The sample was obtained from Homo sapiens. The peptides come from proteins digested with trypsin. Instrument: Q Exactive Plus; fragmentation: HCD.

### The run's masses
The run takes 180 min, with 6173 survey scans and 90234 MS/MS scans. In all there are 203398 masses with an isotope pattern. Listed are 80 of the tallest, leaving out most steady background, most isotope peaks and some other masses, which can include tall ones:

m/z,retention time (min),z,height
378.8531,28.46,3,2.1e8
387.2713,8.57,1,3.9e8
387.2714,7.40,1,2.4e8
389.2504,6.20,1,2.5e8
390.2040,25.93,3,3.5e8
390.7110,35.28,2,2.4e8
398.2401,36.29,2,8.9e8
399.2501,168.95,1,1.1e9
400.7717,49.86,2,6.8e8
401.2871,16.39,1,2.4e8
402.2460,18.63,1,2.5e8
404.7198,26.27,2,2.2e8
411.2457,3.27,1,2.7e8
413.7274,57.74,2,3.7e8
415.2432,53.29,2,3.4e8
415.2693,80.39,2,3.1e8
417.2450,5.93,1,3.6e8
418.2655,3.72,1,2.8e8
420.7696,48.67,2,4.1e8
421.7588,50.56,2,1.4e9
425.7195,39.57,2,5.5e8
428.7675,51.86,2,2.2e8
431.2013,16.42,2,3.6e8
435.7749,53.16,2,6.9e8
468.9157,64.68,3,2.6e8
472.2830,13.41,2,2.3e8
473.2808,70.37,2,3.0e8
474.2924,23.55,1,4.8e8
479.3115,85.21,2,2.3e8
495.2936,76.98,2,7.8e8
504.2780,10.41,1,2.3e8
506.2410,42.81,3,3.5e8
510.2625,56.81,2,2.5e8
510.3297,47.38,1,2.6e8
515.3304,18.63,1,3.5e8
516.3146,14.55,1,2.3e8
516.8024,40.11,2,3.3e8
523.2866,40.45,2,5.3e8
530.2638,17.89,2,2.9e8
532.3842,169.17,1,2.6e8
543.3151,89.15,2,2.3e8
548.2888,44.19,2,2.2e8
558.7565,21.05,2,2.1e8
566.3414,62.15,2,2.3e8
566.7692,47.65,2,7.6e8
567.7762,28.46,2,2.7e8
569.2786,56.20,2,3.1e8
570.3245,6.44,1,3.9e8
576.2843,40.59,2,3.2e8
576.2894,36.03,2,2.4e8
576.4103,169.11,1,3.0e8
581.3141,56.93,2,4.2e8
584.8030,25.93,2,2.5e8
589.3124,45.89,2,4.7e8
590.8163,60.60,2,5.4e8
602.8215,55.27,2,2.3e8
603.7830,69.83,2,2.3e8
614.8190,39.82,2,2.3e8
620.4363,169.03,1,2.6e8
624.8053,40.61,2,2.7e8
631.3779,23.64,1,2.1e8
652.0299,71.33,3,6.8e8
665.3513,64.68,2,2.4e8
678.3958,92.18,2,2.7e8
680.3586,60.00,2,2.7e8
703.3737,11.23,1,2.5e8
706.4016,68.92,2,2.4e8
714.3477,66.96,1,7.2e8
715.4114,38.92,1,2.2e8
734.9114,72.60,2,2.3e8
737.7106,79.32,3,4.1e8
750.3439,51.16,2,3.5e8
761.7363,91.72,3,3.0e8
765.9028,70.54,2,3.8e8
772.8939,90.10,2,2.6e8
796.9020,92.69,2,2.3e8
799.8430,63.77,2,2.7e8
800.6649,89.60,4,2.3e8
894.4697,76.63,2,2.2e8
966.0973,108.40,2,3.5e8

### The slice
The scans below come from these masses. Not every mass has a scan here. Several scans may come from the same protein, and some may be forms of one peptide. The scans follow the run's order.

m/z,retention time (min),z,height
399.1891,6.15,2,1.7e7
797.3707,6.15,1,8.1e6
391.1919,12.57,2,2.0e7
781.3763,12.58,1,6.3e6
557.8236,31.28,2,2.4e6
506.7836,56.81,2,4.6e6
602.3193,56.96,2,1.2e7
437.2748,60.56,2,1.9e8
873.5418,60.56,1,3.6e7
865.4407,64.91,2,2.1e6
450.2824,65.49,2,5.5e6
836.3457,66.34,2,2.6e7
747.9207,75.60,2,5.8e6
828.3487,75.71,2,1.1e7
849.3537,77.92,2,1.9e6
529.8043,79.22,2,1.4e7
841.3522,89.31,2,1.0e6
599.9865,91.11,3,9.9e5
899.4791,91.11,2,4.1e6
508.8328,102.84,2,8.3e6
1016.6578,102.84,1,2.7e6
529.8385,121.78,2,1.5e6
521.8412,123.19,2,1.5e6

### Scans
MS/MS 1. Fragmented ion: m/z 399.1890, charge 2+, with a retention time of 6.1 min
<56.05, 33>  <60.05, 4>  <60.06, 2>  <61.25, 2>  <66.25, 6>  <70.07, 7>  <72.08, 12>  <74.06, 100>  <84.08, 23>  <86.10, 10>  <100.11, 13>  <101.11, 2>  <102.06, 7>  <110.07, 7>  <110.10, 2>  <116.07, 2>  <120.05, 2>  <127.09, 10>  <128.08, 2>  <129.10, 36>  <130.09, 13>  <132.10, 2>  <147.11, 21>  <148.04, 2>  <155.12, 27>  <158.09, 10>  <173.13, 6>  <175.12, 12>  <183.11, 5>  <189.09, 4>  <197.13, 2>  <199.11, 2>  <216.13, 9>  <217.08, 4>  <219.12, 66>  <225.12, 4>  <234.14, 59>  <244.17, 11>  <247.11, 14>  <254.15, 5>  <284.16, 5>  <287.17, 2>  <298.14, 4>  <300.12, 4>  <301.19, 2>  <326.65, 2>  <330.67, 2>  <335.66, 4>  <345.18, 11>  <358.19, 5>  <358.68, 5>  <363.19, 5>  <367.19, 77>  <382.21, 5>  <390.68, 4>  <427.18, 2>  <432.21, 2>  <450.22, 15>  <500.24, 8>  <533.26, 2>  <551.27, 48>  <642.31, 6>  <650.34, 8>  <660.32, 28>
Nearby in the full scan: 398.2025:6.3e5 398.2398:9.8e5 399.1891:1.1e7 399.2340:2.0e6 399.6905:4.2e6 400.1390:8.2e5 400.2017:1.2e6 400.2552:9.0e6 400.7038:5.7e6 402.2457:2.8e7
Possible sequences:
1) M[+15.9949]VTSESK (0.99)
Source protein: Transferrin receptor protein 1 (TFRC, P02786)
Ions assigned:
<56.05, 33> [?]  <60.05, 4> [imm. S]  <60.06, 2> [?]  <61.25, 2> [?]  <66.25, 6> [?]  <70.07, 7> [?]  <72.08, 12> [imm. V]  <74.06, 100> [imm. T]  <84.08, 23> [imm. K-NH3]  <86.10, 10> [?]  <100.11, 13> [?]  <101.11, 2> [imm. K]  <102.06, 7> [imm. E]  <110.07, 7> [?]  <110.10, 2> [?]  <116.07, 2> [?]  <120.05, 2> [a1]  <127.09, 10> [?]  <128.08, 2> [?]  <129.10, 36> [y1-H2O]  <130.09, 13> [y1-NH3]  <132.10, 2> [?]  <147.11, 21> [y1]  <148.04, 2> [?]  <155.12, 27> [?]  <158.09, 10> [?]  <173.13, 6> [?]  <175.12, 12> [?]  <183.11, 5> [b2-CH4SO]  <189.09, 4> [?]  <197.13, 2> [?]  <199.11, 2> [?]  <216.13, 9> [y2-H2O]  <217.08, 4> [?]  <219.12, 66> [a2]  <225.12, 4> [?]  <234.14, 59> [y2]  <244.17, 11> [?]  <247.11, 14> [b2]  <254.15, 5> [?]  <284.16, 5> [b3-CH4SO]  <287.17, 2> [?]  <298.14, 4> [?]  <300.12, 4> [?]  <301.19, 2> [?]  <326.65, 2> [?]  <330.67, 2> [?]  <335.66, 4> [?]  <345.18, 11> [y3-H2O]  <358.19, 5> [?]  <358.68, 5> [?]  <363.19, 5> [y3]  <367.19, 77> [precursor-CH4SO++]  <382.21, 5> [?]  <390.68, 4> [precursor-NH3++]  <427.18, 2> [?]  <432.21, 2> [y4-H2O]  <450.22, 15> [y4]  <500.24, 8> [b5-CH4SO]  <533.26, 2> [y5-H2O]  <551.27, 48> [y5]  <642.31, 6> [?]  <650.34, 8> [y6]  <660.32, 28> [?]

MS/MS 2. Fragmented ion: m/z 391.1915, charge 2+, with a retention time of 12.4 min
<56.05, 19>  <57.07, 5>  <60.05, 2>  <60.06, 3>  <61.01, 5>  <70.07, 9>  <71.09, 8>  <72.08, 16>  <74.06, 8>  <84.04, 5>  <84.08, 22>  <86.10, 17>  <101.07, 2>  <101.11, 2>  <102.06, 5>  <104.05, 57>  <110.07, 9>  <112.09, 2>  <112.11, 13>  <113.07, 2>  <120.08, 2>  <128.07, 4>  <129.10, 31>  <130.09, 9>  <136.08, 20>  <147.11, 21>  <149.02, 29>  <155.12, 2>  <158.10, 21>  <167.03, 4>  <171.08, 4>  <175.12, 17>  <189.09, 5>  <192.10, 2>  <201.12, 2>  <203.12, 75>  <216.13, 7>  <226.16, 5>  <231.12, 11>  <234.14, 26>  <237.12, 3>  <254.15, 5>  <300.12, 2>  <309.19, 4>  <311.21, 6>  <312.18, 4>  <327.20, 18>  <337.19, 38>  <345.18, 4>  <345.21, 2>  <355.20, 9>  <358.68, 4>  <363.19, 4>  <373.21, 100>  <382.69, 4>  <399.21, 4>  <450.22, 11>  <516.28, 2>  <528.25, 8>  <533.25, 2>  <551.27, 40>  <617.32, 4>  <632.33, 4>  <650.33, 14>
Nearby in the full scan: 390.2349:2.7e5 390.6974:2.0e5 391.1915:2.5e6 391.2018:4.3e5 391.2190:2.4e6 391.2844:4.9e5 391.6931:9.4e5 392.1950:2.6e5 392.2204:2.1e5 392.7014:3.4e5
Against scan 1, the neutral mass is about 16.00 Da lighter. Recurring here: scan 1's y1, y2, y3, y4, y5 and y6. Moved by the same mass: that scan's b2 to 231.12.
Possible sequences:
1) MVTSESK (0.99)
Source protein: Transferrin receptor protein 1 (TFRC, P02786)
Ions assigned:
<56.05, 19> [?]  <57.07, 5> [?]  <60.05, 2> [imm. S]  <60.06, 3> [?]  <61.01, 5> [?]  <70.07, 9> [?]  <71.09, 8> [?]  <72.08, 16> [imm. V]  <74.06, 8> [imm. T]  <84.04, 5> [imm. E-H2O]  <84.08, 22> [imm. K-NH3]  <86.10, 17> [?]  <101.07, 2> [?]  <101.11, 2> [imm. K]  <102.06, 5> [imm. E]  <104.05, 57> [imm. M]  <110.07, 9> [?]  <112.09, 2> [?]  <112.11, 13> [?]  <113.07, 2> [?]  <120.08, 2> [?]  <128.07, 4> [?]  <129.10, 31> [y1-H2O]  <130.09, 9> [y1-NH3]  <136.08, 20> [?]  <147.11, 21> [y1]  <149.02, 29> [?]  <155.12, 2> [?]  <158.10, 21> [?]  <167.03, 4> [?]  <171.08, 4> [?]  <175.12, 17> [?]  <189.09, 5> [?]  <192.10, 2> [?]  <201.12, 2> [?]  <203.12, 75> [a2]  <216.13, 7> [y2-H2O]  <226.16, 5> [?]  <231.12, 11> [b2]  <234.14, 26> [y2]  <237.12, 3> [?]  <254.15, 5> [?]  <300.12, 2> [?]  <309.19, 4> [?]  <311.21, 6> [?]  <312.18, 4> [?]  <327.20, 18> [?]  <337.19, 38> [?]  <345.18, 4> [y3-H2O]  <345.21, 2> [?]  <355.20, 9> [?]  <358.68, 4> [?]  <363.19, 4> [y3]  <373.21, 100> [?]  <382.69, 4> [?]  <399.21, 4> [?]  <450.22, 11> [y4]  <516.28, 2> [?]  <528.25, 8> [?]  <533.25, 2> [y5-H2O]  <551.27, 40> [y5]  <617.32, 4> [?]  <632.33, 4> [y6-H2O]  <650.33, 14> [y6]

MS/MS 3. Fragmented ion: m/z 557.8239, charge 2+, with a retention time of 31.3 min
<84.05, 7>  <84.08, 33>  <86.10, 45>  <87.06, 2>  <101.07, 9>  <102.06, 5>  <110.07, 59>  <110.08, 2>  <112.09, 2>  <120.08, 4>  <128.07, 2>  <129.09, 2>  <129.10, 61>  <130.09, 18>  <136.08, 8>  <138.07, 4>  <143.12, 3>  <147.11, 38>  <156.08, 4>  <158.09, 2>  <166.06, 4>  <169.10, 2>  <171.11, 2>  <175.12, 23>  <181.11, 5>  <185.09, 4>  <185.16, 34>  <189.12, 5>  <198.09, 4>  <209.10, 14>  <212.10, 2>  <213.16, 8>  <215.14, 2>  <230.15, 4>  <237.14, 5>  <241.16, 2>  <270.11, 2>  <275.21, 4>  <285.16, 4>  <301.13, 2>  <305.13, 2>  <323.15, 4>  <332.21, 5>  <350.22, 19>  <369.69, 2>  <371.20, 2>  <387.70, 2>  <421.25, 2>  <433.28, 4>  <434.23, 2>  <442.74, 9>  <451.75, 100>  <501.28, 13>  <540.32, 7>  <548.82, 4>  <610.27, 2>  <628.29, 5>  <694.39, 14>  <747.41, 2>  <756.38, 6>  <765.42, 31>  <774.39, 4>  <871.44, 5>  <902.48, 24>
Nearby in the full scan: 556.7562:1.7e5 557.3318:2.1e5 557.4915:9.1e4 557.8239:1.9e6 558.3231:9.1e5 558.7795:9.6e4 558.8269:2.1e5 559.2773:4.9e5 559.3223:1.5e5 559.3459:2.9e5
Possible sequences:
1) LVHANFGTKK (0.99)
Source protein: Transferrin receptor protein 1 (TFRC, P02786)
Ions assigned:
<84.05, 7> [?]  <84.08, 33> [imm. K-NH3]  <86.10, 45> [imm. L/I]  <87.06, 2> [imm. N]  <101.07, 9> [?]  <102.06, 5> [?]  <110.07, 59> [imm. H]  <110.08, 2> [?]  <112.09, 2> [?]  <120.08, 4> [imm. F]  <128.07, 2> [?]  <129.09, 2> [?]  <129.10, 61> [y1-H2O]  <130.09, 18> [y1-NH3]  <136.08, 8> [?]  <138.07, 4> [?]  <143.12, 3> [?]  <147.11, 38> [y1]  <156.08, 4> [?]  <158.09, 2> [?]  <166.06, 4> [?]  <169.10, 2> [?]  <171.11, 2> [?]  <175.12, 23> [?]  <181.11, 5> [int HA-CO]  <185.09, 4> [?]  <185.16, 34> [a2]  <189.12, 5> [?]  <198.09, 4> [?]  <209.10, 14> [int HA]  <212.10, 2> [?]  <213.16, 8> [b2]  <215.14, 2> [?]  <230.15, 4> [int TK]  <237.14, 5> [int VH]  <241.16, 2> [?]  <270.11, 2> [?]  <275.21, 4> [y2]  <285.16, 4> [?]  <301.13, 2> [?]  <305.13, 2> [?]  <323.15, 4> [int HAN]  <332.21, 5> [b3-H2O]  <350.22, 19> [b3]  <369.69, 2> [?]  <371.20, 2> [?]  <387.70, 2> [?]  <421.25, 2> [b4]  <433.28, 4> [y4]  <434.23, 2> [?]  <442.74, 9> [y8-H2O++]  <451.75, 100> [y8++]  <501.28, 13> [y9++]  <540.32, 7> [?]  <548.82, 4> [precursor-H2O++]  <610.27, 2> [?]  <628.29, 5> [?]  <694.39, 14> [y6]  <747.41, 2> [y7-H2O]  <756.38, 6> [?]  <765.42, 31> [y7]  <774.39, 4> [?]  <871.44, 5> [?]  <902.48, 24> [y8]

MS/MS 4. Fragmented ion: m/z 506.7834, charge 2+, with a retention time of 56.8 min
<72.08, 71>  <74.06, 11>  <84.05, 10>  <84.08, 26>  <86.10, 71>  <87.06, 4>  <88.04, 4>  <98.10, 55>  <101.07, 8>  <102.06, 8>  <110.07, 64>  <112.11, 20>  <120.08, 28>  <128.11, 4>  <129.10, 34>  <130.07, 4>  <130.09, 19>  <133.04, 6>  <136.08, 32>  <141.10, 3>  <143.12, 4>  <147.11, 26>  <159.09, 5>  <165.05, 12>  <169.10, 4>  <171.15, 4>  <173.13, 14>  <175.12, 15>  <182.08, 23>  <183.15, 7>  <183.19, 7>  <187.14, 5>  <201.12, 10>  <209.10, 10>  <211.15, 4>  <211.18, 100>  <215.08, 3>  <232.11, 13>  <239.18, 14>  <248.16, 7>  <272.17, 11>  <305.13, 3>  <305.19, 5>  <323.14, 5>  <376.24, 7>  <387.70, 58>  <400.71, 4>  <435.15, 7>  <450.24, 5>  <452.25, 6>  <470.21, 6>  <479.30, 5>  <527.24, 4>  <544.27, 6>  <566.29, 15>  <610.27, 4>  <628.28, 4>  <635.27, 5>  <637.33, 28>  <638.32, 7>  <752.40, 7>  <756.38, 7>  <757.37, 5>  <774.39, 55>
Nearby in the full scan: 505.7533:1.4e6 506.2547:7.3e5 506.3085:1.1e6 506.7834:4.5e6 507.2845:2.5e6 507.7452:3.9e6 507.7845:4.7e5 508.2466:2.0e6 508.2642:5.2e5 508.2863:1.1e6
Possible sequences:
1) [+26.0157]-LVHANFGTK (0.70)
2) another sequence or form (0.30)
Source protein: Transferrin receptor protein 1 (TFRC, P02786), if the peptide is right
Ions assigned:
<72.08, 71> [imm. V]  <74.06, 11> [imm. T]  <84.05, 10> [?]  <84.08, 26> [imm. K-NH3]  <86.10, 71> [imm. L/I]  <87.06, 4> [imm. N]  <88.04, 4> [?]  <98.10, 55> [?]  <101.07, 8> [?]  <102.06, 8> [?]  <110.07, 64> [imm. H]  <112.11, 20> [a1]  <120.08, 28> [imm. F]  <128.11, 4> [?]  <129.10, 34> [y1-H2O]  <130.07, 4> [?]  <130.09, 19> [y1-NH3]  <133.04, 6> [?]  <136.08, 32> [?]  <141.10, 3> [?]  <143.12, 4> [?]  <147.11, 26> [y1]  <159.09, 5> [?]  <165.05, 12> [?]  <169.10, 4> [?]  <171.15, 4> [?]  <173.13, 14> [?]  <175.12, 15> [?]  <182.08, 23> [?]  <183.15, 7> [?]  <183.19, 7> [?]  <187.14, 5> [?]  <201.12, 10> [?]  <209.10, 10> [int HA]  <211.15, 4> [?]  <211.18, 100> [a2]  <215.08, 3> [?]  <232.11, 13> [?]  <239.18, 14> [b2]  <248.16, 7> [y2]  <272.17, 11> [?]  <305.13, 3> [?]  <305.19, 5> [y3]  <323.14, 5> [int HAN]  <376.24, 7> [b3]  <387.70, 58> [y7++]  <400.71, 4> [?]  <435.15, 7> [?]  <450.24, 5> [?]  <452.25, 6> [y4]  <470.21, 6> [int HANF]  <479.30, 5> [?]  <527.24, 4> [?]  <544.27, 6> [?]  <566.29, 15> [y5]  <610.27, 4> [?]  <628.28, 4> [?]  <635.27, 5> [?]  <637.33, 28> [y6]  <638.32, 7> [?]  <752.40, 7> [?]  <756.38, 7> [y7-H2O]  <757.37, 5> [?]  <774.39, 55> [y7]

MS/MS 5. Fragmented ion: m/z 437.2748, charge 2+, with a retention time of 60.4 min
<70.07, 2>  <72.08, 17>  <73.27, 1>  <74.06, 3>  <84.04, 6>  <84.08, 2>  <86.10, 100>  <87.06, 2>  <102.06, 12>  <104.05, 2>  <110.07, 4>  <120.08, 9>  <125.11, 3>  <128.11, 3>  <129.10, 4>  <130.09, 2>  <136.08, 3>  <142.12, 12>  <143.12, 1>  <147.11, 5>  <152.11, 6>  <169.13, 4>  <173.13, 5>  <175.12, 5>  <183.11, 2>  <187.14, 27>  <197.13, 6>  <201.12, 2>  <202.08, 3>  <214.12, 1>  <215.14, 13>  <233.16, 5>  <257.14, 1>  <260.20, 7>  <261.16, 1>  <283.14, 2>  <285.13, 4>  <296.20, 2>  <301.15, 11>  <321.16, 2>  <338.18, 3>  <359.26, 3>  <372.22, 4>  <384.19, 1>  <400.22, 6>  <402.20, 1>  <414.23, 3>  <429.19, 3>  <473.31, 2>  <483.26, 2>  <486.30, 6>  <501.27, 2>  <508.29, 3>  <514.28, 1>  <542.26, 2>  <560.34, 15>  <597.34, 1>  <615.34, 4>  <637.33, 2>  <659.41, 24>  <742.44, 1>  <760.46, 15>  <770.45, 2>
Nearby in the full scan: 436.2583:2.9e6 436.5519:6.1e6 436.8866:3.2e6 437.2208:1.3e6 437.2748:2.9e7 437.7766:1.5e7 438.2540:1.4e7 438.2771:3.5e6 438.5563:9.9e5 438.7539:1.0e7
Possible sequences:
1) LTVSNVLK (0.99)
Source protein: Transferrin receptor protein 1 (TFRC, P02786)
Ions assigned:
<70.07, 2> [?]  <72.08, 17> [imm. V]  <73.27, 1> [?]  <74.06, 3> [imm. T]  <84.04, 6> [?]  <84.08, 2> [imm. K-NH3]  <86.10, 100> [imm. L/I]  <87.06, 2> [imm. N]  <102.06, 12> [?]  <104.05, 2> [?]  <110.07, 4> [?]  <120.08, 9> [?]  <125.11, 3> [?]  <128.11, 3> [?]  <129.10, 4> [y1-H2O]  <130.09, 2> [y1-NH3]  <136.08, 3> [?]  <142.12, 12> [?]  <143.12, 1> [?]  <147.11, 5> [y1]  <152.11, 6> [?]  <169.13, 4> [?]  <173.13, 5> [int TV-CO]  <175.12, 5> [?]  <183.11, 2> [int TV-H2O]  <187.14, 27> [a2]  <197.13, 6> [b2-H2O]  <201.12, 2> [int TV]  <202.08, 3> [int SN]  <214.12, 1> [int NV]  <215.14, 13> [b2]  <233.16, 5> [?]  <257.14, 1> [?]  <260.20, 7> [y2]  <261.16, 1> [?]  <283.14, 2> [int VSN-H2O]  <285.13, 4> [?]  <296.20, 2> [b3-H2O]  <301.15, 11> [int VSN]  <321.16, 2> [?]  <338.18, 3> [?]  <359.26, 3> [y3]  <372.22, 4> [?]  <384.19, 1> [?]  <400.22, 6> [int VSNV]  <402.20, 1> [?]  <414.23, 3> [int SNVL]  <429.19, 3> [?]  <473.31, 2> [y4]  <483.26, 2> [?]  <486.30, 6> [?]  <501.27, 2> [?]  <508.29, 3> [?]  <514.28, 1> [?]  <542.26, 2> [?]  <560.34, 15> [y5]  <597.34, 1> [?]  <615.34, 4> [?]  <637.33, 2> [?]  <659.41, 24> [y6]  <742.44, 1> [y7-H2O]  <760.46, 15> [y7]  <770.45, 2> [?]

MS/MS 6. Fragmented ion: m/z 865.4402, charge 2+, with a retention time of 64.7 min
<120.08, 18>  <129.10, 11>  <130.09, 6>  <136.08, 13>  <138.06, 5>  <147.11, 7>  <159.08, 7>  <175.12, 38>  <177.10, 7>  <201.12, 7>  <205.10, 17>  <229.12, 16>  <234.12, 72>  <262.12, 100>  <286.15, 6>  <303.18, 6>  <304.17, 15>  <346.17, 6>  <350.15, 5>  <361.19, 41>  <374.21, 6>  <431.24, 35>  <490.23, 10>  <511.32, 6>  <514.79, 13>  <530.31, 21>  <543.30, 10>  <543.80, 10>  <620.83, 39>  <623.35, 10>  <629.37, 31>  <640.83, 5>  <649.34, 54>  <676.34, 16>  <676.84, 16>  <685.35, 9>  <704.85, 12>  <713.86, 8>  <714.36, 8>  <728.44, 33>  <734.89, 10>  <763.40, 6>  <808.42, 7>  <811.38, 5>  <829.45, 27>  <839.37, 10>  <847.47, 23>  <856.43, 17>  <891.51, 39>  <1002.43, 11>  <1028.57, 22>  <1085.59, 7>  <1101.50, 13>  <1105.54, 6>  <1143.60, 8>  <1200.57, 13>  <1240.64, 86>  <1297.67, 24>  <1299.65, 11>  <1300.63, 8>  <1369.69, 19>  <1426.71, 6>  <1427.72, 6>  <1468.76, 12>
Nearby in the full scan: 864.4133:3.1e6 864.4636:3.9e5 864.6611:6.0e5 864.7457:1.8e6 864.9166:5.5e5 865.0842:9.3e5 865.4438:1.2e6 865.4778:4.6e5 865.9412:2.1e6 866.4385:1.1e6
Possible sequences:
1) [+57.0215]-GFVEPDHYVVVGAQR (0.80)
2) another sequence or form (0.20)
Source protein: Transferrin receptor protein 1 (TFRC, P02786), if the peptide is right
Ions assigned:
<120.08, 18> [imm. F]  <129.10, 11> [?]  <130.09, 6> [?]  <136.08, 13> [imm. Y]  <138.06, 5> [?]  <147.11, 7> [?]  <159.08, 7> [?]  <175.12, 38> [y1]  <177.10, 7> [?]  <201.12, 7> [int VE-CO]  <205.10, 17> [?]  <229.12, 16> [int VE]  <234.12, 72> [a2]  <262.12, 100> [b2]  <286.15, 6> [y2-NH3]  <303.18, 6> [y2]  <304.17, 15> [?]  <346.17, 6> [?]  <350.15, 5> [int PDH]  <361.19, 41> [b3]  <374.21, 6> [y3]  <431.24, 35> [y4]  <490.23, 10> [b4]  <511.32, 6> [?]  <514.79, 13> [y9++]  <530.31, 21> [y5]  <543.30, 10> [?]  <543.80, 10> [?]  <620.83, 39> [y11++]  <623.35, 10> [?]  <629.37, 31> [y6]  <640.83, 5> [?]  <649.34, 54> [?]  <676.34, 16> [y12-H2O++]  <676.84, 16> [y12-NH3++]  <685.35, 9> [y12++]  <704.85, 12> [?]  <713.86, 8> [?]  <714.36, 8> [b13++]  <728.44, 33> [y7]  <734.89, 10> [y13++]  <763.40, 6> [?]  <808.42, 7> [y14++]  <811.38, 5> [a7]  <829.45, 27> [?]  <839.37, 10> [b7]  <847.47, 23> [?]  <856.43, 17> [precursor-H2O++]  <891.51, 39> [y8]  <1002.43, 11> [b8]  <1028.57, 22> [y9]  <1085.59, 7> [?]  <1101.50, 13> [b9]  <1105.54, 6> [?]  <1143.60, 8> [y10]  <1200.57, 13> [b10]  <1240.64, 86> [y11]  <1297.67, 24> [?]  <1299.65, 11> [b11]  <1300.63, 8> [?]  <1369.69, 19> [y12]  <1426.71, 6> [?]  <1427.72, 6> [b13]  <1468.76, 12> [y13]

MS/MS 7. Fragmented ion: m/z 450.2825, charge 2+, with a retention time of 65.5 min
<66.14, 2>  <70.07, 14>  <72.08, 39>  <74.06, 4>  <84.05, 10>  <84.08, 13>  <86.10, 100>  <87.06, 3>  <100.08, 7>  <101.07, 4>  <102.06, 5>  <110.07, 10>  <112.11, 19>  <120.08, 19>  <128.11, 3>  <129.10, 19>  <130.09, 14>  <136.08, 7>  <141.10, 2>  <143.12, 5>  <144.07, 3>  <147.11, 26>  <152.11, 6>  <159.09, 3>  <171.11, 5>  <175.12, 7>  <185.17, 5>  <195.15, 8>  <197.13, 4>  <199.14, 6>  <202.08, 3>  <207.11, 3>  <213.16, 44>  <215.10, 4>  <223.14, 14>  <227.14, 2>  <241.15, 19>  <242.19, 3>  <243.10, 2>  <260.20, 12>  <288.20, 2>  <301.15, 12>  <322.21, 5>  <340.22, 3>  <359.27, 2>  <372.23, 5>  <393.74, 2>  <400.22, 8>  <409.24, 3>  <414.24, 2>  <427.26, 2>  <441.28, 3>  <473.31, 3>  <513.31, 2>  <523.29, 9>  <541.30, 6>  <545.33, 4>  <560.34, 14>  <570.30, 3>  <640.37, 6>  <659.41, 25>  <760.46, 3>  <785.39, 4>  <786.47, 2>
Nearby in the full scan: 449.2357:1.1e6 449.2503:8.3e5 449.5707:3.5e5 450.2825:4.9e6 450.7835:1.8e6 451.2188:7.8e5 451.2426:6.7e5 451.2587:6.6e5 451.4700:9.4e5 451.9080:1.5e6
Against scan 5, this peptide measures about 26.02 Da heavier. Shared peaks include scan 5's y1, y2, y3, y4, y5, y6 and y7. Shifted by that mass: scan 5's b2 to 241.15.
Possible sequences:
1) [+26.0157]-LTVSNVLK (0.90)
Source protein: Transferrin receptor protein 1 (TFRC, P02786)
Ions assigned:
<66.14, 2> [?]  <70.07, 14> [?]  <72.08, 39> [imm. V]  <74.06, 4> [imm. T]  <84.05, 10> [?]  <84.08, 13> [imm. K-NH3]  <86.10, 100> [imm. L/I]  <87.06, 3> [imm. N]  <100.08, 7> [?]  <101.07, 4> [?]  <102.06, 5> [?]  <110.07, 10> [?]  <112.11, 19> [a1]  <120.08, 19> [?]  <128.11, 3> [?]  <129.10, 19> [y1-H2O]  <130.09, 14> [y1-NH3]  <136.08, 7> [?]  <141.10, 2> [?]  <143.12, 5> [?]  <144.07, 3> [?]  <147.11, 26> [y1]  <152.11, 6> [?]  <159.09, 3> [?]  <171.11, 5> [?]  <175.12, 7> [?]  <185.17, 5> [?]  <195.15, 8> [?]  <197.13, 4> [?]  <199.14, 6> [?]  <202.08, 3> [int SN]  <207.11, 3> [?]  <213.16, 44> [a2]  <215.10, 4> [?]  <223.14, 14> [b2-H2O]  <227.14, 2> [?]  <241.15, 19> [b2]  <242.19, 3> [y2-H2O]  <243.10, 2> [?]  <260.20, 12> [y2]  <288.20, 2> [?]  <301.15, 12> [int VSN]  <322.21, 5> [b3-H2O]  <340.22, 3> [b3]  <359.27, 2> [y3]  <372.23, 5> [?]  <393.74, 2> [?]  <400.22, 8> [int VSNV]  <409.24, 3> [b4-H2O]  <414.24, 2> [int SNVL]  <427.26, 2> [b4]  <441.28, 3> [precursor-H2O++]  <473.31, 3> [y4]  <513.31, 2> [a5]  <523.29, 9> [b5-H2O]  <541.30, 6> [b5]  <545.33, 4> [?]  <560.34, 14> [y5]  <570.30, 3> [?]  <640.37, 6> [b6]  <659.41, 25> [y6]  <760.46, 3> [y7]  <785.39, 4> [?]  <786.47, 2> [?]

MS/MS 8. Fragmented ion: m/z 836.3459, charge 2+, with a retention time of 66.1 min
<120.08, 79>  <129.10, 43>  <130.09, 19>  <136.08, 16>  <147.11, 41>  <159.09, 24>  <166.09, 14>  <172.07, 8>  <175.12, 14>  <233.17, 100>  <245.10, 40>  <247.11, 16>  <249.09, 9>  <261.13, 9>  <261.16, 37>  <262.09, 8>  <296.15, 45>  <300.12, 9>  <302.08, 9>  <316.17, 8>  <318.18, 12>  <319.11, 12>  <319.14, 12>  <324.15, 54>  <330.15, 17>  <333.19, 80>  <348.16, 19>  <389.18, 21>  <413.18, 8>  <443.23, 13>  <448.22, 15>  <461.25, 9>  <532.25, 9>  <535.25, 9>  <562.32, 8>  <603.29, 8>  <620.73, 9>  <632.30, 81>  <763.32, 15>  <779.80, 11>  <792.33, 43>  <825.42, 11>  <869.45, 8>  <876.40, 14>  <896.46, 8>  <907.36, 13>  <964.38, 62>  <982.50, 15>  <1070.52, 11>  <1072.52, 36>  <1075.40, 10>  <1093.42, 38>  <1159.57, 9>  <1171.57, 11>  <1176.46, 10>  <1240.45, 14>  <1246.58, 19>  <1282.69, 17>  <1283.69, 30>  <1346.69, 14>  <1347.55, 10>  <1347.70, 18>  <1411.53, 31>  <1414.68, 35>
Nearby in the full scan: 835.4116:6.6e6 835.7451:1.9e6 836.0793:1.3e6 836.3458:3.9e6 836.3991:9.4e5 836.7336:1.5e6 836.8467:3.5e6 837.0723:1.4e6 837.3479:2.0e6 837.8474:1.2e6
Possible sequences:
1) LFGNM[+15.9949]EGDC[+57.0215]PSDWK (0.99)
Source protein: Transferrin receptor protein 1 (TFRC, P02786)
Ions assigned:
<120.08, 79> [imm. F]  <129.10, 43> [y1-H2O]  <130.09, 19> [y1-NH3]  <136.08, 16> [?]  <147.11, 41> [y1]  <159.09, 24> [imm. W]  <166.09, 14> [?]  <172.07, 8> [int GN]  <175.12, 14> [?]  <233.17, 100> [a2]  <245.10, 40> [?]  <247.11, 16> [?]  <249.09, 9> [?]  <261.13, 9> [?]  <261.16, 37> [b2]  <262.09, 8> [int NM[+15.9949]]  <296.15, 45> [?]  <300.12, 9> [int PSD]  <302.08, 9> [?]  <316.17, 8> [y2-NH3]  <318.18, 12> [b3]  <319.11, 12> [int GNM[+15.9949]]  <319.14, 12> [int FGN]  <324.15, 54> [?]  <330.15, 17> [?]  <333.19, 80> [y2]  <348.16, 19> [?]  <389.18, 21> [?]  <413.18, 8> [?]  <443.23, 13> [?]  <448.22, 15> [y3]  <461.25, 9> [?]  <532.25, 9> [?]  <535.25, 9> [y4]  <562.32, 8> [?]  <603.29, 8> [?]  <620.73, 9> [y10++]  <632.30, 81> [y5]  <763.32, 15> [?]  <779.80, 11> [y13++]  <792.33, 43> [y6]  <825.42, 11> [?]  <869.45, 8> [?]  <876.40, 14> [?]  <896.46, 8> [?]  <907.36, 13> [y7]  <964.38, 62> [y8]  <982.50, 15> [?]  <1070.52, 11> [?]  <1072.52, 36> [?]  <1075.40, 10> [?]  <1093.42, 38> [y9]  <1159.57, 9> [?]  <1171.57, 11> [?]  <1176.46, 10> [y10-CH4SO]  <1240.45, 14> [y10]  <1246.58, 19> [?]  <1282.69, 17> [?]  <1283.69, 30> [?]  <1346.69, 14> [?]  <1347.55, 10> [?]  <1347.70, 18> [?]  <1411.53, 31> [y12]  <1414.68, 35> [?]

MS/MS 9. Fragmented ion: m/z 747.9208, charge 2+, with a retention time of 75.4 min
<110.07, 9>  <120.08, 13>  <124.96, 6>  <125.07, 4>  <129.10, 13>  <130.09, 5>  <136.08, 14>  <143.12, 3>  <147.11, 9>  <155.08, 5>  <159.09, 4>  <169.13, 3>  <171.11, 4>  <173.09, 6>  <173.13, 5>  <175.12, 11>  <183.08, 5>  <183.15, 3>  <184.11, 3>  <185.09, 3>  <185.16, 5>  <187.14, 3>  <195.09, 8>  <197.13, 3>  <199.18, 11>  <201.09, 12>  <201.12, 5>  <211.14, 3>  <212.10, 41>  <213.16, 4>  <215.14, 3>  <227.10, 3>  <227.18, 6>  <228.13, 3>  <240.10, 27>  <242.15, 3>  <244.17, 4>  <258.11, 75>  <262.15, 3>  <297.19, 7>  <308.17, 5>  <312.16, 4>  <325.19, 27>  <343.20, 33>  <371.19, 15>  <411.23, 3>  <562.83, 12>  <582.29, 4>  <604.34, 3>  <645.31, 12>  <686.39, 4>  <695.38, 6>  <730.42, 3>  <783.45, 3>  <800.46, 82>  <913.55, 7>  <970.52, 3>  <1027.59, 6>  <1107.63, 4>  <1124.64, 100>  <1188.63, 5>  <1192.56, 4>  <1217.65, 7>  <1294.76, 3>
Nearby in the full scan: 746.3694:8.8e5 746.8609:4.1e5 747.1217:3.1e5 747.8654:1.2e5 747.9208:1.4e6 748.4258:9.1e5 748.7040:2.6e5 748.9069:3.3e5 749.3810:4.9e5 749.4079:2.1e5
Possible sequences:
1) [+26.0157]-SSGLPNIPVQTISR (0.85)
2) another sequence or form (0.15)
Source protein: Transferrin receptor protein 1 (TFRC, P02786)
Ions assigned:
<110.07, 9> [?]  <120.08, 13> [?]  <124.96, 6> [?]  <125.07, 4> [?]  <129.10, 13> [?]  <130.09, 5> [?]  <136.08, 14> [?]  <143.12, 3> [int GL-CO]  <147.11, 9> [?]  <155.08, 5> [?]  <159.09, 4> [?]  <169.13, 3> [int PV-CO]  <171.11, 4> [int GL]  <173.09, 6> [a2]  <173.13, 5> [int IS-CO]  <175.12, 11> [y1]  <183.08, 5> [b2-H2O]  <183.15, 3> [int LP-CO]  <184.11, 3> [int PN-CO]  <185.09, 3> [?]  <185.16, 5> [?]  <187.14, 3> [int TI-CO]  <195.09, 8> [?]  <197.13, 3> [int PV]  <199.18, 11> [?]  <201.09, 12> [b2]  <201.12, 5> [int IS]  <211.14, 3> [int LP]  <212.10, 41> [int PN]  <213.16, 4> [?]  <215.14, 3> [int TI]  <227.10, 3> [?]  <227.18, 6> [?]  <228.13, 3> [int NI]  <240.10, 27> [b3-H2O]  <242.15, 3> [?]  <244.17, 4> [?]  <258.11, 75> [b3]  <262.15, 3> [y2]  <297.19, 7> [?]  <308.17, 5> [?]  <312.16, 4> [?]  <325.19, 27> [int LPN]  <343.20, 33> [a4]  <371.19, 15> [b4]  <411.23, 3> [?]  <562.83, 12> [y10++]  <582.29, 4> [b6]  <604.34, 3> [y5]  <645.31, 12> [?]  <686.39, 4> [y6-NH3]  <695.38, 6> [b7]  <730.42, 3> [?]  <783.45, 3> [?]  <800.46, 82> [y7]  <913.55, 7> [y8]  <970.52, 3> [?]  <1027.59, 6> [y9]  <1107.63, 4> [?]  <1124.64, 100> [y10]  <1188.63, 5> [?]  <1192.56, 4> [?]  <1217.65, 7> [?]  <1294.76, 3> [?]

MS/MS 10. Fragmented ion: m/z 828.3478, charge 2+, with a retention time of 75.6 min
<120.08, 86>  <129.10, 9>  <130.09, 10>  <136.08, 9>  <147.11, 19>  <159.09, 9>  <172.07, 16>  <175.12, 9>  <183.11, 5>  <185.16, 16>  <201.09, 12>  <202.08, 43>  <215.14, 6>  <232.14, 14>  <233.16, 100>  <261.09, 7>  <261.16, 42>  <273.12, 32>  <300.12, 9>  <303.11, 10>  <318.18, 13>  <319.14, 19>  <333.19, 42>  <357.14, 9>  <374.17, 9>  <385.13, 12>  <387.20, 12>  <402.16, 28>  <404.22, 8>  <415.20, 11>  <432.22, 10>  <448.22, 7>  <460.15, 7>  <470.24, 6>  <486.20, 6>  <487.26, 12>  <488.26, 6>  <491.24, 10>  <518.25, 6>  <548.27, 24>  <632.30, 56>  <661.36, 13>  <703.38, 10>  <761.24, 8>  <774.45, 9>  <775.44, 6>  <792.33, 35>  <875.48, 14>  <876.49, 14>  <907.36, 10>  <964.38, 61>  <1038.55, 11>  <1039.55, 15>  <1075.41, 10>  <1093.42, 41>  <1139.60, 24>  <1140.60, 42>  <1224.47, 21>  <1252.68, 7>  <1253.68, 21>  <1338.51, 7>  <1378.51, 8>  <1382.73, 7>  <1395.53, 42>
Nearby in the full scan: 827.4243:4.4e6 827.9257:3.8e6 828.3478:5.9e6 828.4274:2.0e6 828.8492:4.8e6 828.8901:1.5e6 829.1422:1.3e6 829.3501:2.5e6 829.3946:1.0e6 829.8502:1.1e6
Compared with scan 8, the neutral mass is about 16.00 Da lighter. Recurring here: that scan's y1, y2, y3, y5, y6, y7, y8 and y9. Shifted by that mass: scan 8's y10 to 1224.47, y12 to 1395.53.
Possible sequences:
1) LFGNMEGDC[+57.0215]PSDWK (0.99)
Source protein: Transferrin receptor protein 1 (TFRC, P02786)
Ions assigned:
<120.08, 86> [imm. F]  <129.10, 9> [y1-H2O]  <130.09, 10> [y1-NH3]  <136.08, 9> [?]  <147.11, 19> [y1]  <159.09, 9> [imm. W]  <172.07, 16> [int GN]  <175.12, 9> [?]  <183.11, 5> [?]  <185.16, 16> [?]  <201.09, 12> [?]  <202.08, 43> [?]  <215.14, 6> [?]  <232.14, 14> [?]  <233.16, 100> [a2]  <261.09, 7> [int ME]  <261.16, 42> [b2]  <273.12, 32> [?]  <300.12, 9> [int PSD]  <303.11, 10> [int GNM]  <318.18, 13> [b3]  <319.14, 19> [int FGN]  <333.19, 42> [y2]  <357.14, 9> [?]  <374.17, 9> [?]  <385.13, 12> [?]  <387.20, 12> [?]  <402.16, 28> [?]  <404.22, 8> [?]  <415.20, 11> [b4-NH3]  <432.22, 10> [b4]  <448.22, 7> [y3]  <460.15, 7> [int DC[+57.0215]PS]  <470.24, 6> [?]  <486.20, 6> [int PSDW]  <487.26, 12> [?]  <488.26, 6> [?]  <491.24, 10> [?]  <518.25, 6> [?]  <548.27, 24> [?]  <632.30, 56> [y5]  <661.36, 13> [?]  <703.38, 10> [?]  <761.24, 8> [?]  <774.45, 9> [?]  <775.44, 6> [?]  <792.33, 35> [y6]  <875.48, 14> [?]  <876.49, 14> [?]  <907.36, 10> [y7]  <964.38, 61> [y8]  <1038.55, 11> [?]  <1039.55, 15> [?]  <1075.41, 10> [y9-H2O]  <1093.42, 41> [y9]  <1139.60, 24> [?]  <1140.60, 42> [?]  <1224.47, 21> [y10]  <1252.68, 7> [?]  <1253.68, 21> [?]  <1338.51, 7> [y11]  <1378.51, 8> [y12-NH3]  <1382.73, 7> [?]  <1395.53, 42> [y12]
Likely also present: SNAEITYTLLGSGAEK (2+), giving b2 202.08, b3 273.12, b4 402.16, y5 491.24, y6 548.27, y7 661.36, y9 875.48, y10 1038.55, y11 1139.60, y12 1252.68

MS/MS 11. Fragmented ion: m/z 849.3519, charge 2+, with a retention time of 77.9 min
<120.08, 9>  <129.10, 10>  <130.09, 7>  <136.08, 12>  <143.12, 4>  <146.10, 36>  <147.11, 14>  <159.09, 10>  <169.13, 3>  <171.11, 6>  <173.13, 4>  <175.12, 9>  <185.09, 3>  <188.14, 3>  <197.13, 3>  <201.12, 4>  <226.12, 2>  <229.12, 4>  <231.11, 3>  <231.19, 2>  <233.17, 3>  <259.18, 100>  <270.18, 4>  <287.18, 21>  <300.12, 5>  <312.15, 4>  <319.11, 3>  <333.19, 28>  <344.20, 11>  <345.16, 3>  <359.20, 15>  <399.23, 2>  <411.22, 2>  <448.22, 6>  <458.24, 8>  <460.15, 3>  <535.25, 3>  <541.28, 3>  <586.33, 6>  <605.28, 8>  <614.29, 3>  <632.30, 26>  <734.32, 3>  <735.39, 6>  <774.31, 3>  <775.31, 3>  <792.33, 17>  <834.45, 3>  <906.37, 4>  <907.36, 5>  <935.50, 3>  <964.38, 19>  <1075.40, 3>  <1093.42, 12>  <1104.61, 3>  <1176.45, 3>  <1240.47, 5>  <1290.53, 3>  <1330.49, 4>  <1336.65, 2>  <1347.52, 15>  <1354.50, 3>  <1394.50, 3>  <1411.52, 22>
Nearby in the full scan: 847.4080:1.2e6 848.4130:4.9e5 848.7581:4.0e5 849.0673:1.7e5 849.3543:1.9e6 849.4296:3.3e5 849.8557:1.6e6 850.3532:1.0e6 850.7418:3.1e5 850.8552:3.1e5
Compared with scan 8, this peptide measures about 26.01 Da heavier. Shared peaks include that scan's y4, y5, y6, y7, y8, y9, y10 and y12. Shifted by that mass: that scan's b2 to 287.18, b3 to 344.20.
Possible sequences:
1) [+26.0157]-LFGNM[+15.9949]EGDC[+57.0215]PSDWK (0.75)
2) another sequence or form (0.25)
Source protein: Transferrin receptor protein 1 (TFRC, P02786), if the peptide is right
Ions assigned:
<120.08, 9> [imm. F]  <129.10, 10> [y1-H2O]  <130.09, 7> [y1-NH3]  <136.08, 12> [?]  <143.12, 4> [?]  <146.10, 36> [?]  <147.11, 14> [y1]  <159.09, 10> [imm. W]  <169.13, 3> [?]  <171.11, 6> [?]  <173.13, 4> [?]  <175.12, 9> [?]  <185.09, 3> [int PS]  <188.14, 3> [?]  <197.13, 3> [?]  <201.12, 4> [?]  <226.12, 2> [?]  <229.12, 4> [?]  <231.11, 3> [?]  <231.19, 2> [?]  <233.17, 3> [?]  <259.18, 100> [a2]  <270.18, 4> [?]  <287.18, 21> [b2]  <300.12, 5> [int PSD]  <312.15, 4> [?]  <319.11, 3> [int GNM[+15.9949]]  <333.19, 28> [y2]  <344.20, 11> [b3]  <345.16, 3> [?]  <359.20, 15> [?]  <399.23, 2> [?]  <411.22, 2> [?]  <448.22, 6> [y3]  <458.24, 8> [b4]  <460.15, 3> [int DC[+57.0215]PS]  <535.25, 3> [y4]  <541.28, 3> [b5-CH4SO]  <586.33, 6> [?]  <605.28, 8> [b5]  <614.29, 3> [y5-H2O]  <632.30, 26> [y5]  <734.32, 3> [b6]  <735.39, 6> [?]  <774.31, 3> [b7-NH3]  <775.31, 3> [y6-NH3]  <792.33, 17> [y6]  <834.45, 3> [?]  <906.37, 4> [b8]  <907.36, 5> [y7]  <935.50, 3> [?]  <964.38, 19> [y8]  <1075.40, 3> [?]  <1093.42, 12> [y9]  <1104.61, 3> [?]  <1176.45, 3> [?]  <1240.47, 5> [y10]  <1290.53, 3> [?]  <1330.49, 4> [?]  <1336.65, 2> [?]  <1347.52, 15> [y12-CH4SO]  <1354.50, 3> [y11]  <1394.50, 3> [y12-NH3]  <1411.52, 22> [y12]

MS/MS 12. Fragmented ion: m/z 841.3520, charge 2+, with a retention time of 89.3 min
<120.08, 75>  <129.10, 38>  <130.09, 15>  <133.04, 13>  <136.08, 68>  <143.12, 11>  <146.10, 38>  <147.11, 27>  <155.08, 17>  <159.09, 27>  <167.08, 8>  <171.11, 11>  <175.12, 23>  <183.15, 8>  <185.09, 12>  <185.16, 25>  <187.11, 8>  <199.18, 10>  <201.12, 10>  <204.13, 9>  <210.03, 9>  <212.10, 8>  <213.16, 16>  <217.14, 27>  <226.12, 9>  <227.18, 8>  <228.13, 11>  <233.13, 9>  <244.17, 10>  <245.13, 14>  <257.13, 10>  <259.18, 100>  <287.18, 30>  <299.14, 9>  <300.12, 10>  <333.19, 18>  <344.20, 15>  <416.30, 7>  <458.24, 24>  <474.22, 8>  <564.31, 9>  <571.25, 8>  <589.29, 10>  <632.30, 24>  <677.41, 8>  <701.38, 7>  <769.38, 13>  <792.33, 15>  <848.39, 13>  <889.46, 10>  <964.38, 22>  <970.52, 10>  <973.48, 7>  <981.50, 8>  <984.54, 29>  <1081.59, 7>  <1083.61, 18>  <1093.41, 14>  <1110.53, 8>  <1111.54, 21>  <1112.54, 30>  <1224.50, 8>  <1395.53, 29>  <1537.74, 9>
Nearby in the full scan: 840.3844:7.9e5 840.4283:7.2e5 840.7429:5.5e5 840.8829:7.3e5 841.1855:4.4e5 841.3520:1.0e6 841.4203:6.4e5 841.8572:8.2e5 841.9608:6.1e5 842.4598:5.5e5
Relative to scan 10, this peptide measures about 26.01 Da heavier. Shared peaks include that scan's y1, y2, y5, y6, y8 and y12. Moved by the same mass: scan 10's b2 to 287.18, b3 to 344.20, b4 to 458.24.
Possible sequences:
1) [+26.0157]-LFGNMEGDC[+57.0215]PSDWK (0.90)
Source protein: Transferrin receptor protein 1 (TFRC, P02786)
Ions assigned:
<120.08, 75> [imm. F]  <129.10, 38> [y1-H2O]  <130.09, 15> [y1-NH3]  <133.04, 13> [imm. C(cam)]  <136.08, 68> [?]  <143.12, 11> [?]  <146.10, 38> [?]  <147.11, 27> [y1]  <155.08, 17> [?]  <159.09, 27> [imm. W]  <167.08, 8> [?]  <171.11, 11> [?]  <175.12, 23> [?]  <183.15, 8> [?]  <185.09, 12> [?]  <185.16, 25> [?]  <187.11, 8> [?]  <199.18, 10> [?]  <201.12, 10> [?]  <204.13, 9> [?]  <210.03, 9> [?]  <212.10, 8> [?]  <213.16, 16> [?]  <217.14, 27> [?]  <226.12, 9> [?]  <227.18, 8> [?]  <228.13, 11> [?]  <233.13, 9> [?]  <244.17, 10> [?]  <245.13, 14> [?]  <257.13, 10> [?]  <259.18, 100> [a2]  <287.18, 30> [b2]  <299.14, 9> [?]  <300.12, 10> [int PSD]  <333.19, 18> [y2]  <344.20, 15> [b3]  <416.30, 7> [?]  <458.24, 24> [b4]  <474.22, 8> [?]  <564.31, 9> [?]  <571.25, 8> [?]  <589.29, 10> [b5]  <632.30, 24> [y5]  <677.41, 8> [?]  <701.38, 7> [?]  <769.38, 13> [?]  <792.33, 15> [y6]  <848.39, 13> [?]  <889.46, 10> [?]  <964.38, 22> [y8]  <970.52, 10> [?]  <973.48, 7> [?]  <981.50, 8> [?]  <984.54, 29> [?]  <1081.59, 7> [?]  <1083.61, 18> [?]  <1093.41, 14> [?]  <1110.53, 8> [?]  <1111.54, 21> [?]  <1112.54, 30> [?]  <1224.50, 8> [?]  <1395.53, 29> [y12]  <1537.74, 9> [?]

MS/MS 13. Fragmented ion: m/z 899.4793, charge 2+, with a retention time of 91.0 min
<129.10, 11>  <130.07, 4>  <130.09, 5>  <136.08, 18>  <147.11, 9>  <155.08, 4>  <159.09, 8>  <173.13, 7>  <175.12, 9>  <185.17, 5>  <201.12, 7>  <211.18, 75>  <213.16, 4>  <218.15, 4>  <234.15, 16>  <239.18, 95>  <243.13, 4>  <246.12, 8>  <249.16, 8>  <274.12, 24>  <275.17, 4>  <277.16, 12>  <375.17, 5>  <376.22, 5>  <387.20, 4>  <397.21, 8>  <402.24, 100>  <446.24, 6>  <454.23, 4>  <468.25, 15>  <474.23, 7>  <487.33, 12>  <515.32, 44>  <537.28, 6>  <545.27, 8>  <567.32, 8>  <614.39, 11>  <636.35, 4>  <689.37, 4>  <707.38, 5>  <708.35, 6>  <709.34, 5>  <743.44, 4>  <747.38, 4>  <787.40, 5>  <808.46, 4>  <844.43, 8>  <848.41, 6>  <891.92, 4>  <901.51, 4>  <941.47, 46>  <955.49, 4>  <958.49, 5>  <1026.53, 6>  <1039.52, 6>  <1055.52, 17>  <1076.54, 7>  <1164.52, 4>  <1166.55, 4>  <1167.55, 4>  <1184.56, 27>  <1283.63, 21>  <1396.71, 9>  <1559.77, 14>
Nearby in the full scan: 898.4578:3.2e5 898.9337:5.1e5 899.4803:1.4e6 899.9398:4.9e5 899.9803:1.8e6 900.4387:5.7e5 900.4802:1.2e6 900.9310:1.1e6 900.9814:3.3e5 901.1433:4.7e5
Possible sequences:
1) [+26.0157]-LVYLVENPGGYVAYSK (0.85)
2) another sequence or form (0.15)
Source protein: Transferrin receptor protein 1 (TFRC, P02786)
Ions assigned:
<129.10, 11> [y1-H2O]  <130.07, 4> [?]  <130.09, 5> [y1-NH3]  <136.08, 18> [imm. Y]  <147.11, 9> [y1]  <155.08, 4> [int PG]  <159.09, 8> [?]  <173.13, 7> [?]  <175.12, 9> [?]  <185.17, 5> [int LV-CO]  <201.12, 7> [?]  <211.18, 75> [a2]  <213.16, 4> [int LV]  <218.15, 4> [?]  <234.15, 16> [y2]  <239.18, 95> [b2]  <243.13, 4> [?]  <246.12, 8> [?]  <249.16, 8> [int YL-CO]  <274.12, 24> [?]  <275.17, 4> [?]  <277.16, 12> [int YL]  <375.17, 5> [int PGGY]  <376.22, 5> [int VYL]  <387.20, 4> [?]  <397.21, 8> [y3]  <402.24, 100> [b3]  <446.24, 6> [?]  <454.23, 4> [?]  <468.25, 15> [y4]  <474.23, 7> [int PGGYV]  <487.33, 12> [a4]  <515.32, 44> [b4]  <537.28, 6> [?]  <545.27, 8> [int PGGYVA]  <567.32, 8> [y5]  <614.39, 11> [b5]  <636.35, 4> [?]  <689.37, 4> [?]  <707.38, 5> [?]  <708.35, 6> [?]  <709.34, 5> [?]  <743.44, 4> [b6]  <747.38, 4> [?]  <787.40, 5> [y7]  <808.46, 4> [?]  <844.43, 8> [?]  <848.41, 6> [?]  <891.92, 4> [?]  <901.51, 4> [?]  <941.47, 46> [y9]  <955.49, 4> [?]  <958.49, 5> [?]  <1026.53, 6> [?]  <1039.52, 6> [?]  <1055.52, 17> [y10]  <1076.54, 7> [?]  <1164.52, 4> [?]  <1166.55, 4> [y11-H2O]  <1167.55, 4> [y11-H2O iso1]  <1184.56, 27> [y11]  <1283.63, 21> [y12]  <1396.71, 9> [y13]  <1559.77, 14> [y14]

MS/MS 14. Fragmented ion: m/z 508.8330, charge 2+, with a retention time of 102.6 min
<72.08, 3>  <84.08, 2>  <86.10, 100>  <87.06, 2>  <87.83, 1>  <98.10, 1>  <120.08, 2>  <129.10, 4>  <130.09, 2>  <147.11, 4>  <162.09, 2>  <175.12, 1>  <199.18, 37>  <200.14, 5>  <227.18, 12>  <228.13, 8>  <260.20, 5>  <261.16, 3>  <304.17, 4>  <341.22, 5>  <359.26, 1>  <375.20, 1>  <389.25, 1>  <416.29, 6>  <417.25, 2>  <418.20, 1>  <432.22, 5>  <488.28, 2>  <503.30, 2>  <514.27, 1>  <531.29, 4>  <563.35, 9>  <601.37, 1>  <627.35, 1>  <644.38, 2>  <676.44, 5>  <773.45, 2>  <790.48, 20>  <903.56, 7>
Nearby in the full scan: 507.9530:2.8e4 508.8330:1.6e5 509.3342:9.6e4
Possible sequences:
1) ILNIFGVIK (0.99)
Source protein: Transferrin receptor protein 1 (TFRC, P02786)
Ions assigned:
<72.08, 3> [imm. V]  <84.08, 2> [imm. K-NH3]  <86.10, 100> [imm. L/I]  <87.06, 2> [imm. N]  <87.83, 1> [?]  <98.10, 1> [?]  <120.08, 2> [imm. F]  <129.10, 4> [y1-H2O]  <130.09, 2> [y1-NH3]  <147.11, 4> [y1]  <162.09, 2> [?]  <175.12, 1> [?]  <199.18, 37> [a2]  <200.14, 5> [int LN-CO]  <227.18, 12> [b2]  <228.13, 8> [int LN]  <260.20, 5> [y2]  <261.16, 3> [int IF]  <304.17, 4> [int FGV]  <341.22, 5> [b3]  <359.26, 1> [y3]  <375.20, 1> [int NIF]  <389.25, 1> [?]  <416.29, 6> [y4]  <417.25, 2> [int IFGV]  <418.20, 1> [?]  <432.22, 5> [int NIFG]  <488.28, 2> [int LNIF]  <503.30, 2> [?]  <514.27, 1> [?]  <531.29, 4> [?]  <563.35, 9> [y5]  <601.37, 1> [b5]  <627.35, 1> [?]  <644.38, 2> [?]  <676.44, 5> [y6]  <773.45, 2> [y7-NH3]  <790.48, 20> [y7]  <903.56, 7> [y8]

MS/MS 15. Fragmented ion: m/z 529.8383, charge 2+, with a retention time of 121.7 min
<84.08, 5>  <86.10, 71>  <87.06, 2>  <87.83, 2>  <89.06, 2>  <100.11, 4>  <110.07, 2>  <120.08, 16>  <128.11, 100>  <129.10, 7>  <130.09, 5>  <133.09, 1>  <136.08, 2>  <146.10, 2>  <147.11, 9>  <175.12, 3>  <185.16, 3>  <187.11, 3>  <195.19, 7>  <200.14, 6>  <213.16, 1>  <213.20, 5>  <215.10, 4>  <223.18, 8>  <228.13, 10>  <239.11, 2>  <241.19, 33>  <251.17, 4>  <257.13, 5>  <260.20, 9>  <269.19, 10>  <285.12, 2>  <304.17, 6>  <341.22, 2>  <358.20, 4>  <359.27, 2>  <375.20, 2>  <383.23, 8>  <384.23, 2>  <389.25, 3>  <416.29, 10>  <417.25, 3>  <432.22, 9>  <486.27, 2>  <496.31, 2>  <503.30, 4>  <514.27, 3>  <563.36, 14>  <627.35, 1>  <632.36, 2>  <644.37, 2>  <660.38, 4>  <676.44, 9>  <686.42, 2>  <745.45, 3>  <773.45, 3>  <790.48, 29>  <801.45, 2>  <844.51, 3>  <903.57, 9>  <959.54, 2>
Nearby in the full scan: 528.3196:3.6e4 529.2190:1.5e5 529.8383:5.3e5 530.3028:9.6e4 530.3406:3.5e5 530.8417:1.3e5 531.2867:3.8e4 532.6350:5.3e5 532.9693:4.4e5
Compared with scan 14, the neutral mass is about 42.01 Da heavier. Recurring here: scan 14's y1, y2, y3, y4, y5, y6, y7 and y8. Shifted by that mass: scan 14's b2 to 269.19, b3 to 383.23.
Possible sequences:
1) [+42.0106]-ILNIFGVIK (0.85)
2) another sequence or form (0.15)
Source protein: Transferrin receptor protein 1 (TFRC, P02786)
Ions assigned:
<84.08, 5> [imm. K-NH3]  <86.10, 71> [imm. L/I]  <87.06, 2> [imm. N]  <87.83, 2> [?]  <89.06, 2> [?]  <100.11, 4> [?]  <110.07, 2> [?]  <120.08, 16> [imm. F]  <128.11, 100> [a1]  <129.10, 7> [y1-H2O]  <130.09, 5> [y1-NH3]  <133.09, 1> [?]  <136.08, 2> [?]  <146.10, 2> [?]  <147.11, 9> [y1]  <175.12, 3> [?]  <185.16, 3> [?]  <187.11, 3> [?]  <195.19, 7> [?]  <200.14, 6> [int LN-CO]  <213.16, 1> [?]  <213.20, 5> [?]  <215.10, 4> [?]  <223.18, 8> [?]  <228.13, 10> [int LN]  <239.11, 2> [?]  <241.19, 33> [a2]  <251.17, 4> [b2-H2O]  <257.13, 5> [?]  <260.20, 9> [y2]  <269.19, 10> [b2]  <285.12, 2> [?]  <304.17, 6> [int FGV]  <341.22, 2> [int LNI]  <358.20, 4> [?]  <359.27, 2> [y3]  <375.20, 2> [int NIF]  <383.23, 8> [b3]  <384.23, 2> [?]  <389.25, 3> [?]  <416.29, 10> [y4]  <417.25, 3> [int IFGV]  <432.22, 9> [int NIFG]  <486.27, 2> [?]  <496.31, 2> [b4]  <503.30, 4> [?]  <514.27, 3> [?]  <563.36, 14> [y5]  <627.35, 1> [?]  <632.36, 2> [?]  <644.37, 2> [?]  <660.38, 4> [?]  <676.44, 9> [y6]  <686.42, 2> [?]  <745.45, 3> [?]  <773.45, 3> [y7-NH3]  <790.48, 29> [y7]  <801.45, 2> [?]  <844.51, 3> [?]  <903.57, 9> [y8]  <959.54, 2> [?]

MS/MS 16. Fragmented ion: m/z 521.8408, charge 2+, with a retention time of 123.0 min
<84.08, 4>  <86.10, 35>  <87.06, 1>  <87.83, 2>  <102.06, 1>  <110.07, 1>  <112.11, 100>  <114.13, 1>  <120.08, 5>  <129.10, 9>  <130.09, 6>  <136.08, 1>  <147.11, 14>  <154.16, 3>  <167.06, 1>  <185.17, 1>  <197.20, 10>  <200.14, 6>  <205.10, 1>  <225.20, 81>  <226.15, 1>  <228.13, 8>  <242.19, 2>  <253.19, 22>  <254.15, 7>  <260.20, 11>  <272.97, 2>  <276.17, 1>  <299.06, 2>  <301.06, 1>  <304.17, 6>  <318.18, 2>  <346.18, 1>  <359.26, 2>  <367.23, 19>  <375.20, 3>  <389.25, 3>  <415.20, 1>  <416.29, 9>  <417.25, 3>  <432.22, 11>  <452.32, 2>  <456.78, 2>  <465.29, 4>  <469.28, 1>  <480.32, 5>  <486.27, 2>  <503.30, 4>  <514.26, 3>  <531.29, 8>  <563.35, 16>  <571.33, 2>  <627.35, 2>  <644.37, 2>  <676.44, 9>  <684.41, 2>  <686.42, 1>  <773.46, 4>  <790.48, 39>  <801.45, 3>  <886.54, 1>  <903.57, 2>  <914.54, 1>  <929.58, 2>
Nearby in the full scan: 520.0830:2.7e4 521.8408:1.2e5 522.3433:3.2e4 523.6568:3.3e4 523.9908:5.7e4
Relative to scan 14, the neutral mass is about 26.02 Da heavier. Recurring here: scan 14's y1, y2, y3, y4, y5, y6, y7 and y8. Shifted by that mass: that scan's b2 to 253.19, b3 to 367.23.
Possible sequences:
1) [+26.0157]-ILNIFGVIK (0.85)
2) another sequence or form (0.15)
Source protein: Transferrin receptor protein 1 (TFRC, P02786)
Ions assigned:
<84.08, 4> [imm. K-NH3]  <86.10, 35> [imm. L/I]  <87.06, 1> [imm. N]  <87.83, 2> [?]  <102.06, 1> [?]  <110.07, 1> [?]  <112.11, 100> [a1]  <114.13, 1> [?]  <120.08, 5> [imm. F]  <129.10, 9> [y1-H2O]  <130.09, 6> [y1-NH3]  <136.08, 1> [?]  <147.11, 14> [y1]  <154.16, 3> [?]  <167.06, 1> [?]  <185.17, 1> [?]  <197.20, 10> [?]  <200.14, 6> [int LN-CO]  <205.10, 1> [int FG]  <225.20, 81> [a2]  <226.15, 1> [?]  <228.13, 8> [int LN]  <242.19, 2> [y2-H2O]  <253.19, 22> [b2]  <254.15, 7> [?]  <260.20, 11> [y2]  <272.97, 2> [?]  <276.17, 1> [?]  <299.06, 2> [?]  <301.06, 1> [?]  <304.17, 6> [int FGV]  <318.18, 2> [int IFG]  <346.18, 1> [?]  <359.26, 2> [y3]  <367.23, 19> [b3]  <375.20, 3> [int NIF]  <389.25, 3> [?]  <415.20, 1> [?]  <416.29, 9> [y4]  <417.25, 3> [?]  <432.22, 11> [int NIFG]  <452.32, 2> [a4]  <456.78, 2> [?]  <465.29, 4> [?]  <469.28, 1> [?]  <480.32, 5> [b4]  <486.27, 2> [?]  <503.30, 4> [?]  <514.26, 3> [?]  <531.29, 8> [?]  <563.35, 16> [y5]  <571.33, 2> [?]  <627.35, 2> [?]  <644.37, 2> [?]  <676.44, 9> [y6]  <684.41, 2> [b6]  <686.42, 1> [?]  <773.46, 4> [y7-NH3]  <790.48, 39> [y7]  <801.45, 3> [?]  <886.54, 1> [y8-NH3]  <903.57, 2> [y8]  <914.54, 1> [?]  <929.58, 2> [?]

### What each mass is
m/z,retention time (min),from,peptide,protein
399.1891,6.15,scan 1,M[+15.9949]VTSESK,TFRC
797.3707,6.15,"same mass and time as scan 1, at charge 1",M[+15.9949]VTSESK,TFRC
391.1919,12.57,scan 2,MVTSESK,TFRC
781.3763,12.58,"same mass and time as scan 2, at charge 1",MVTSESK,TFRC
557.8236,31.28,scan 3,LVHANFGTKK,TFRC
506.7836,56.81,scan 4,[+26.0157]-LVHANFGTK (uncertain),"TFRC, if the peptide is right"
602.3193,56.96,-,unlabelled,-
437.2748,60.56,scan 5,LTVSNVLK,TFRC
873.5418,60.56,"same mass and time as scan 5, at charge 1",LTVSNVLK,TFRC
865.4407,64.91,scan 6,[+57.0215]-GFVEPDHYVVVGAQR (uncertain),"TFRC, if the peptide is right"
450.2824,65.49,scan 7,[+26.0157]-LTVSNVLK,TFRC
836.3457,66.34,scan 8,LFGNM[+15.9949]EGDC[+57.0215]PSDWK,TFRC
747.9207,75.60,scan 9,[+26.0157]-SSGLPNIPVQTISR,TFRC
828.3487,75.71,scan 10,LFGNMEGDC[+57.0215]PSDWK,TFRC
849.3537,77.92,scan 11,[+26.0157]-LFGNM[+15.9949]EGDC[+57.0215]PSDWK (uncertain),"TFRC, if the peptide is right"
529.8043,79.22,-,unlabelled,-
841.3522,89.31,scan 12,[+26.0157]-LFGNMEGDC[+57.0215]PSDWK,TFRC
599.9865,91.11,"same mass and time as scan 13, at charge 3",[+26.0157]-LVYLVENPGGYVAYSK,TFRC
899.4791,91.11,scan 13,[+26.0157]-LVYLVENPGGYVAYSK,TFRC
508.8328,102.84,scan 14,ILNIFGVIK,TFRC
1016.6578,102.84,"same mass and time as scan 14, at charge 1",ILNIFGVIK,TFRC
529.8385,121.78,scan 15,[+42.0106]-ILNIFGVIK,TFRC
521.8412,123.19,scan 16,[+26.0157]-ILNIFGVIK,TFRC

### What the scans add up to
- Scans 1, 2, 3, 5, 7, 8, 9, 10, 12, 13, 14, 15 and 16: 7 peptides of Transferrin receptor protein 1 (TFRC, P02786). These scans cover residues 209-224, 232-241, 326-339, 345-358, 365-371, 375-382 and 386-394 of its 760 residues. Scans 4, 6 and 11 may belong here too.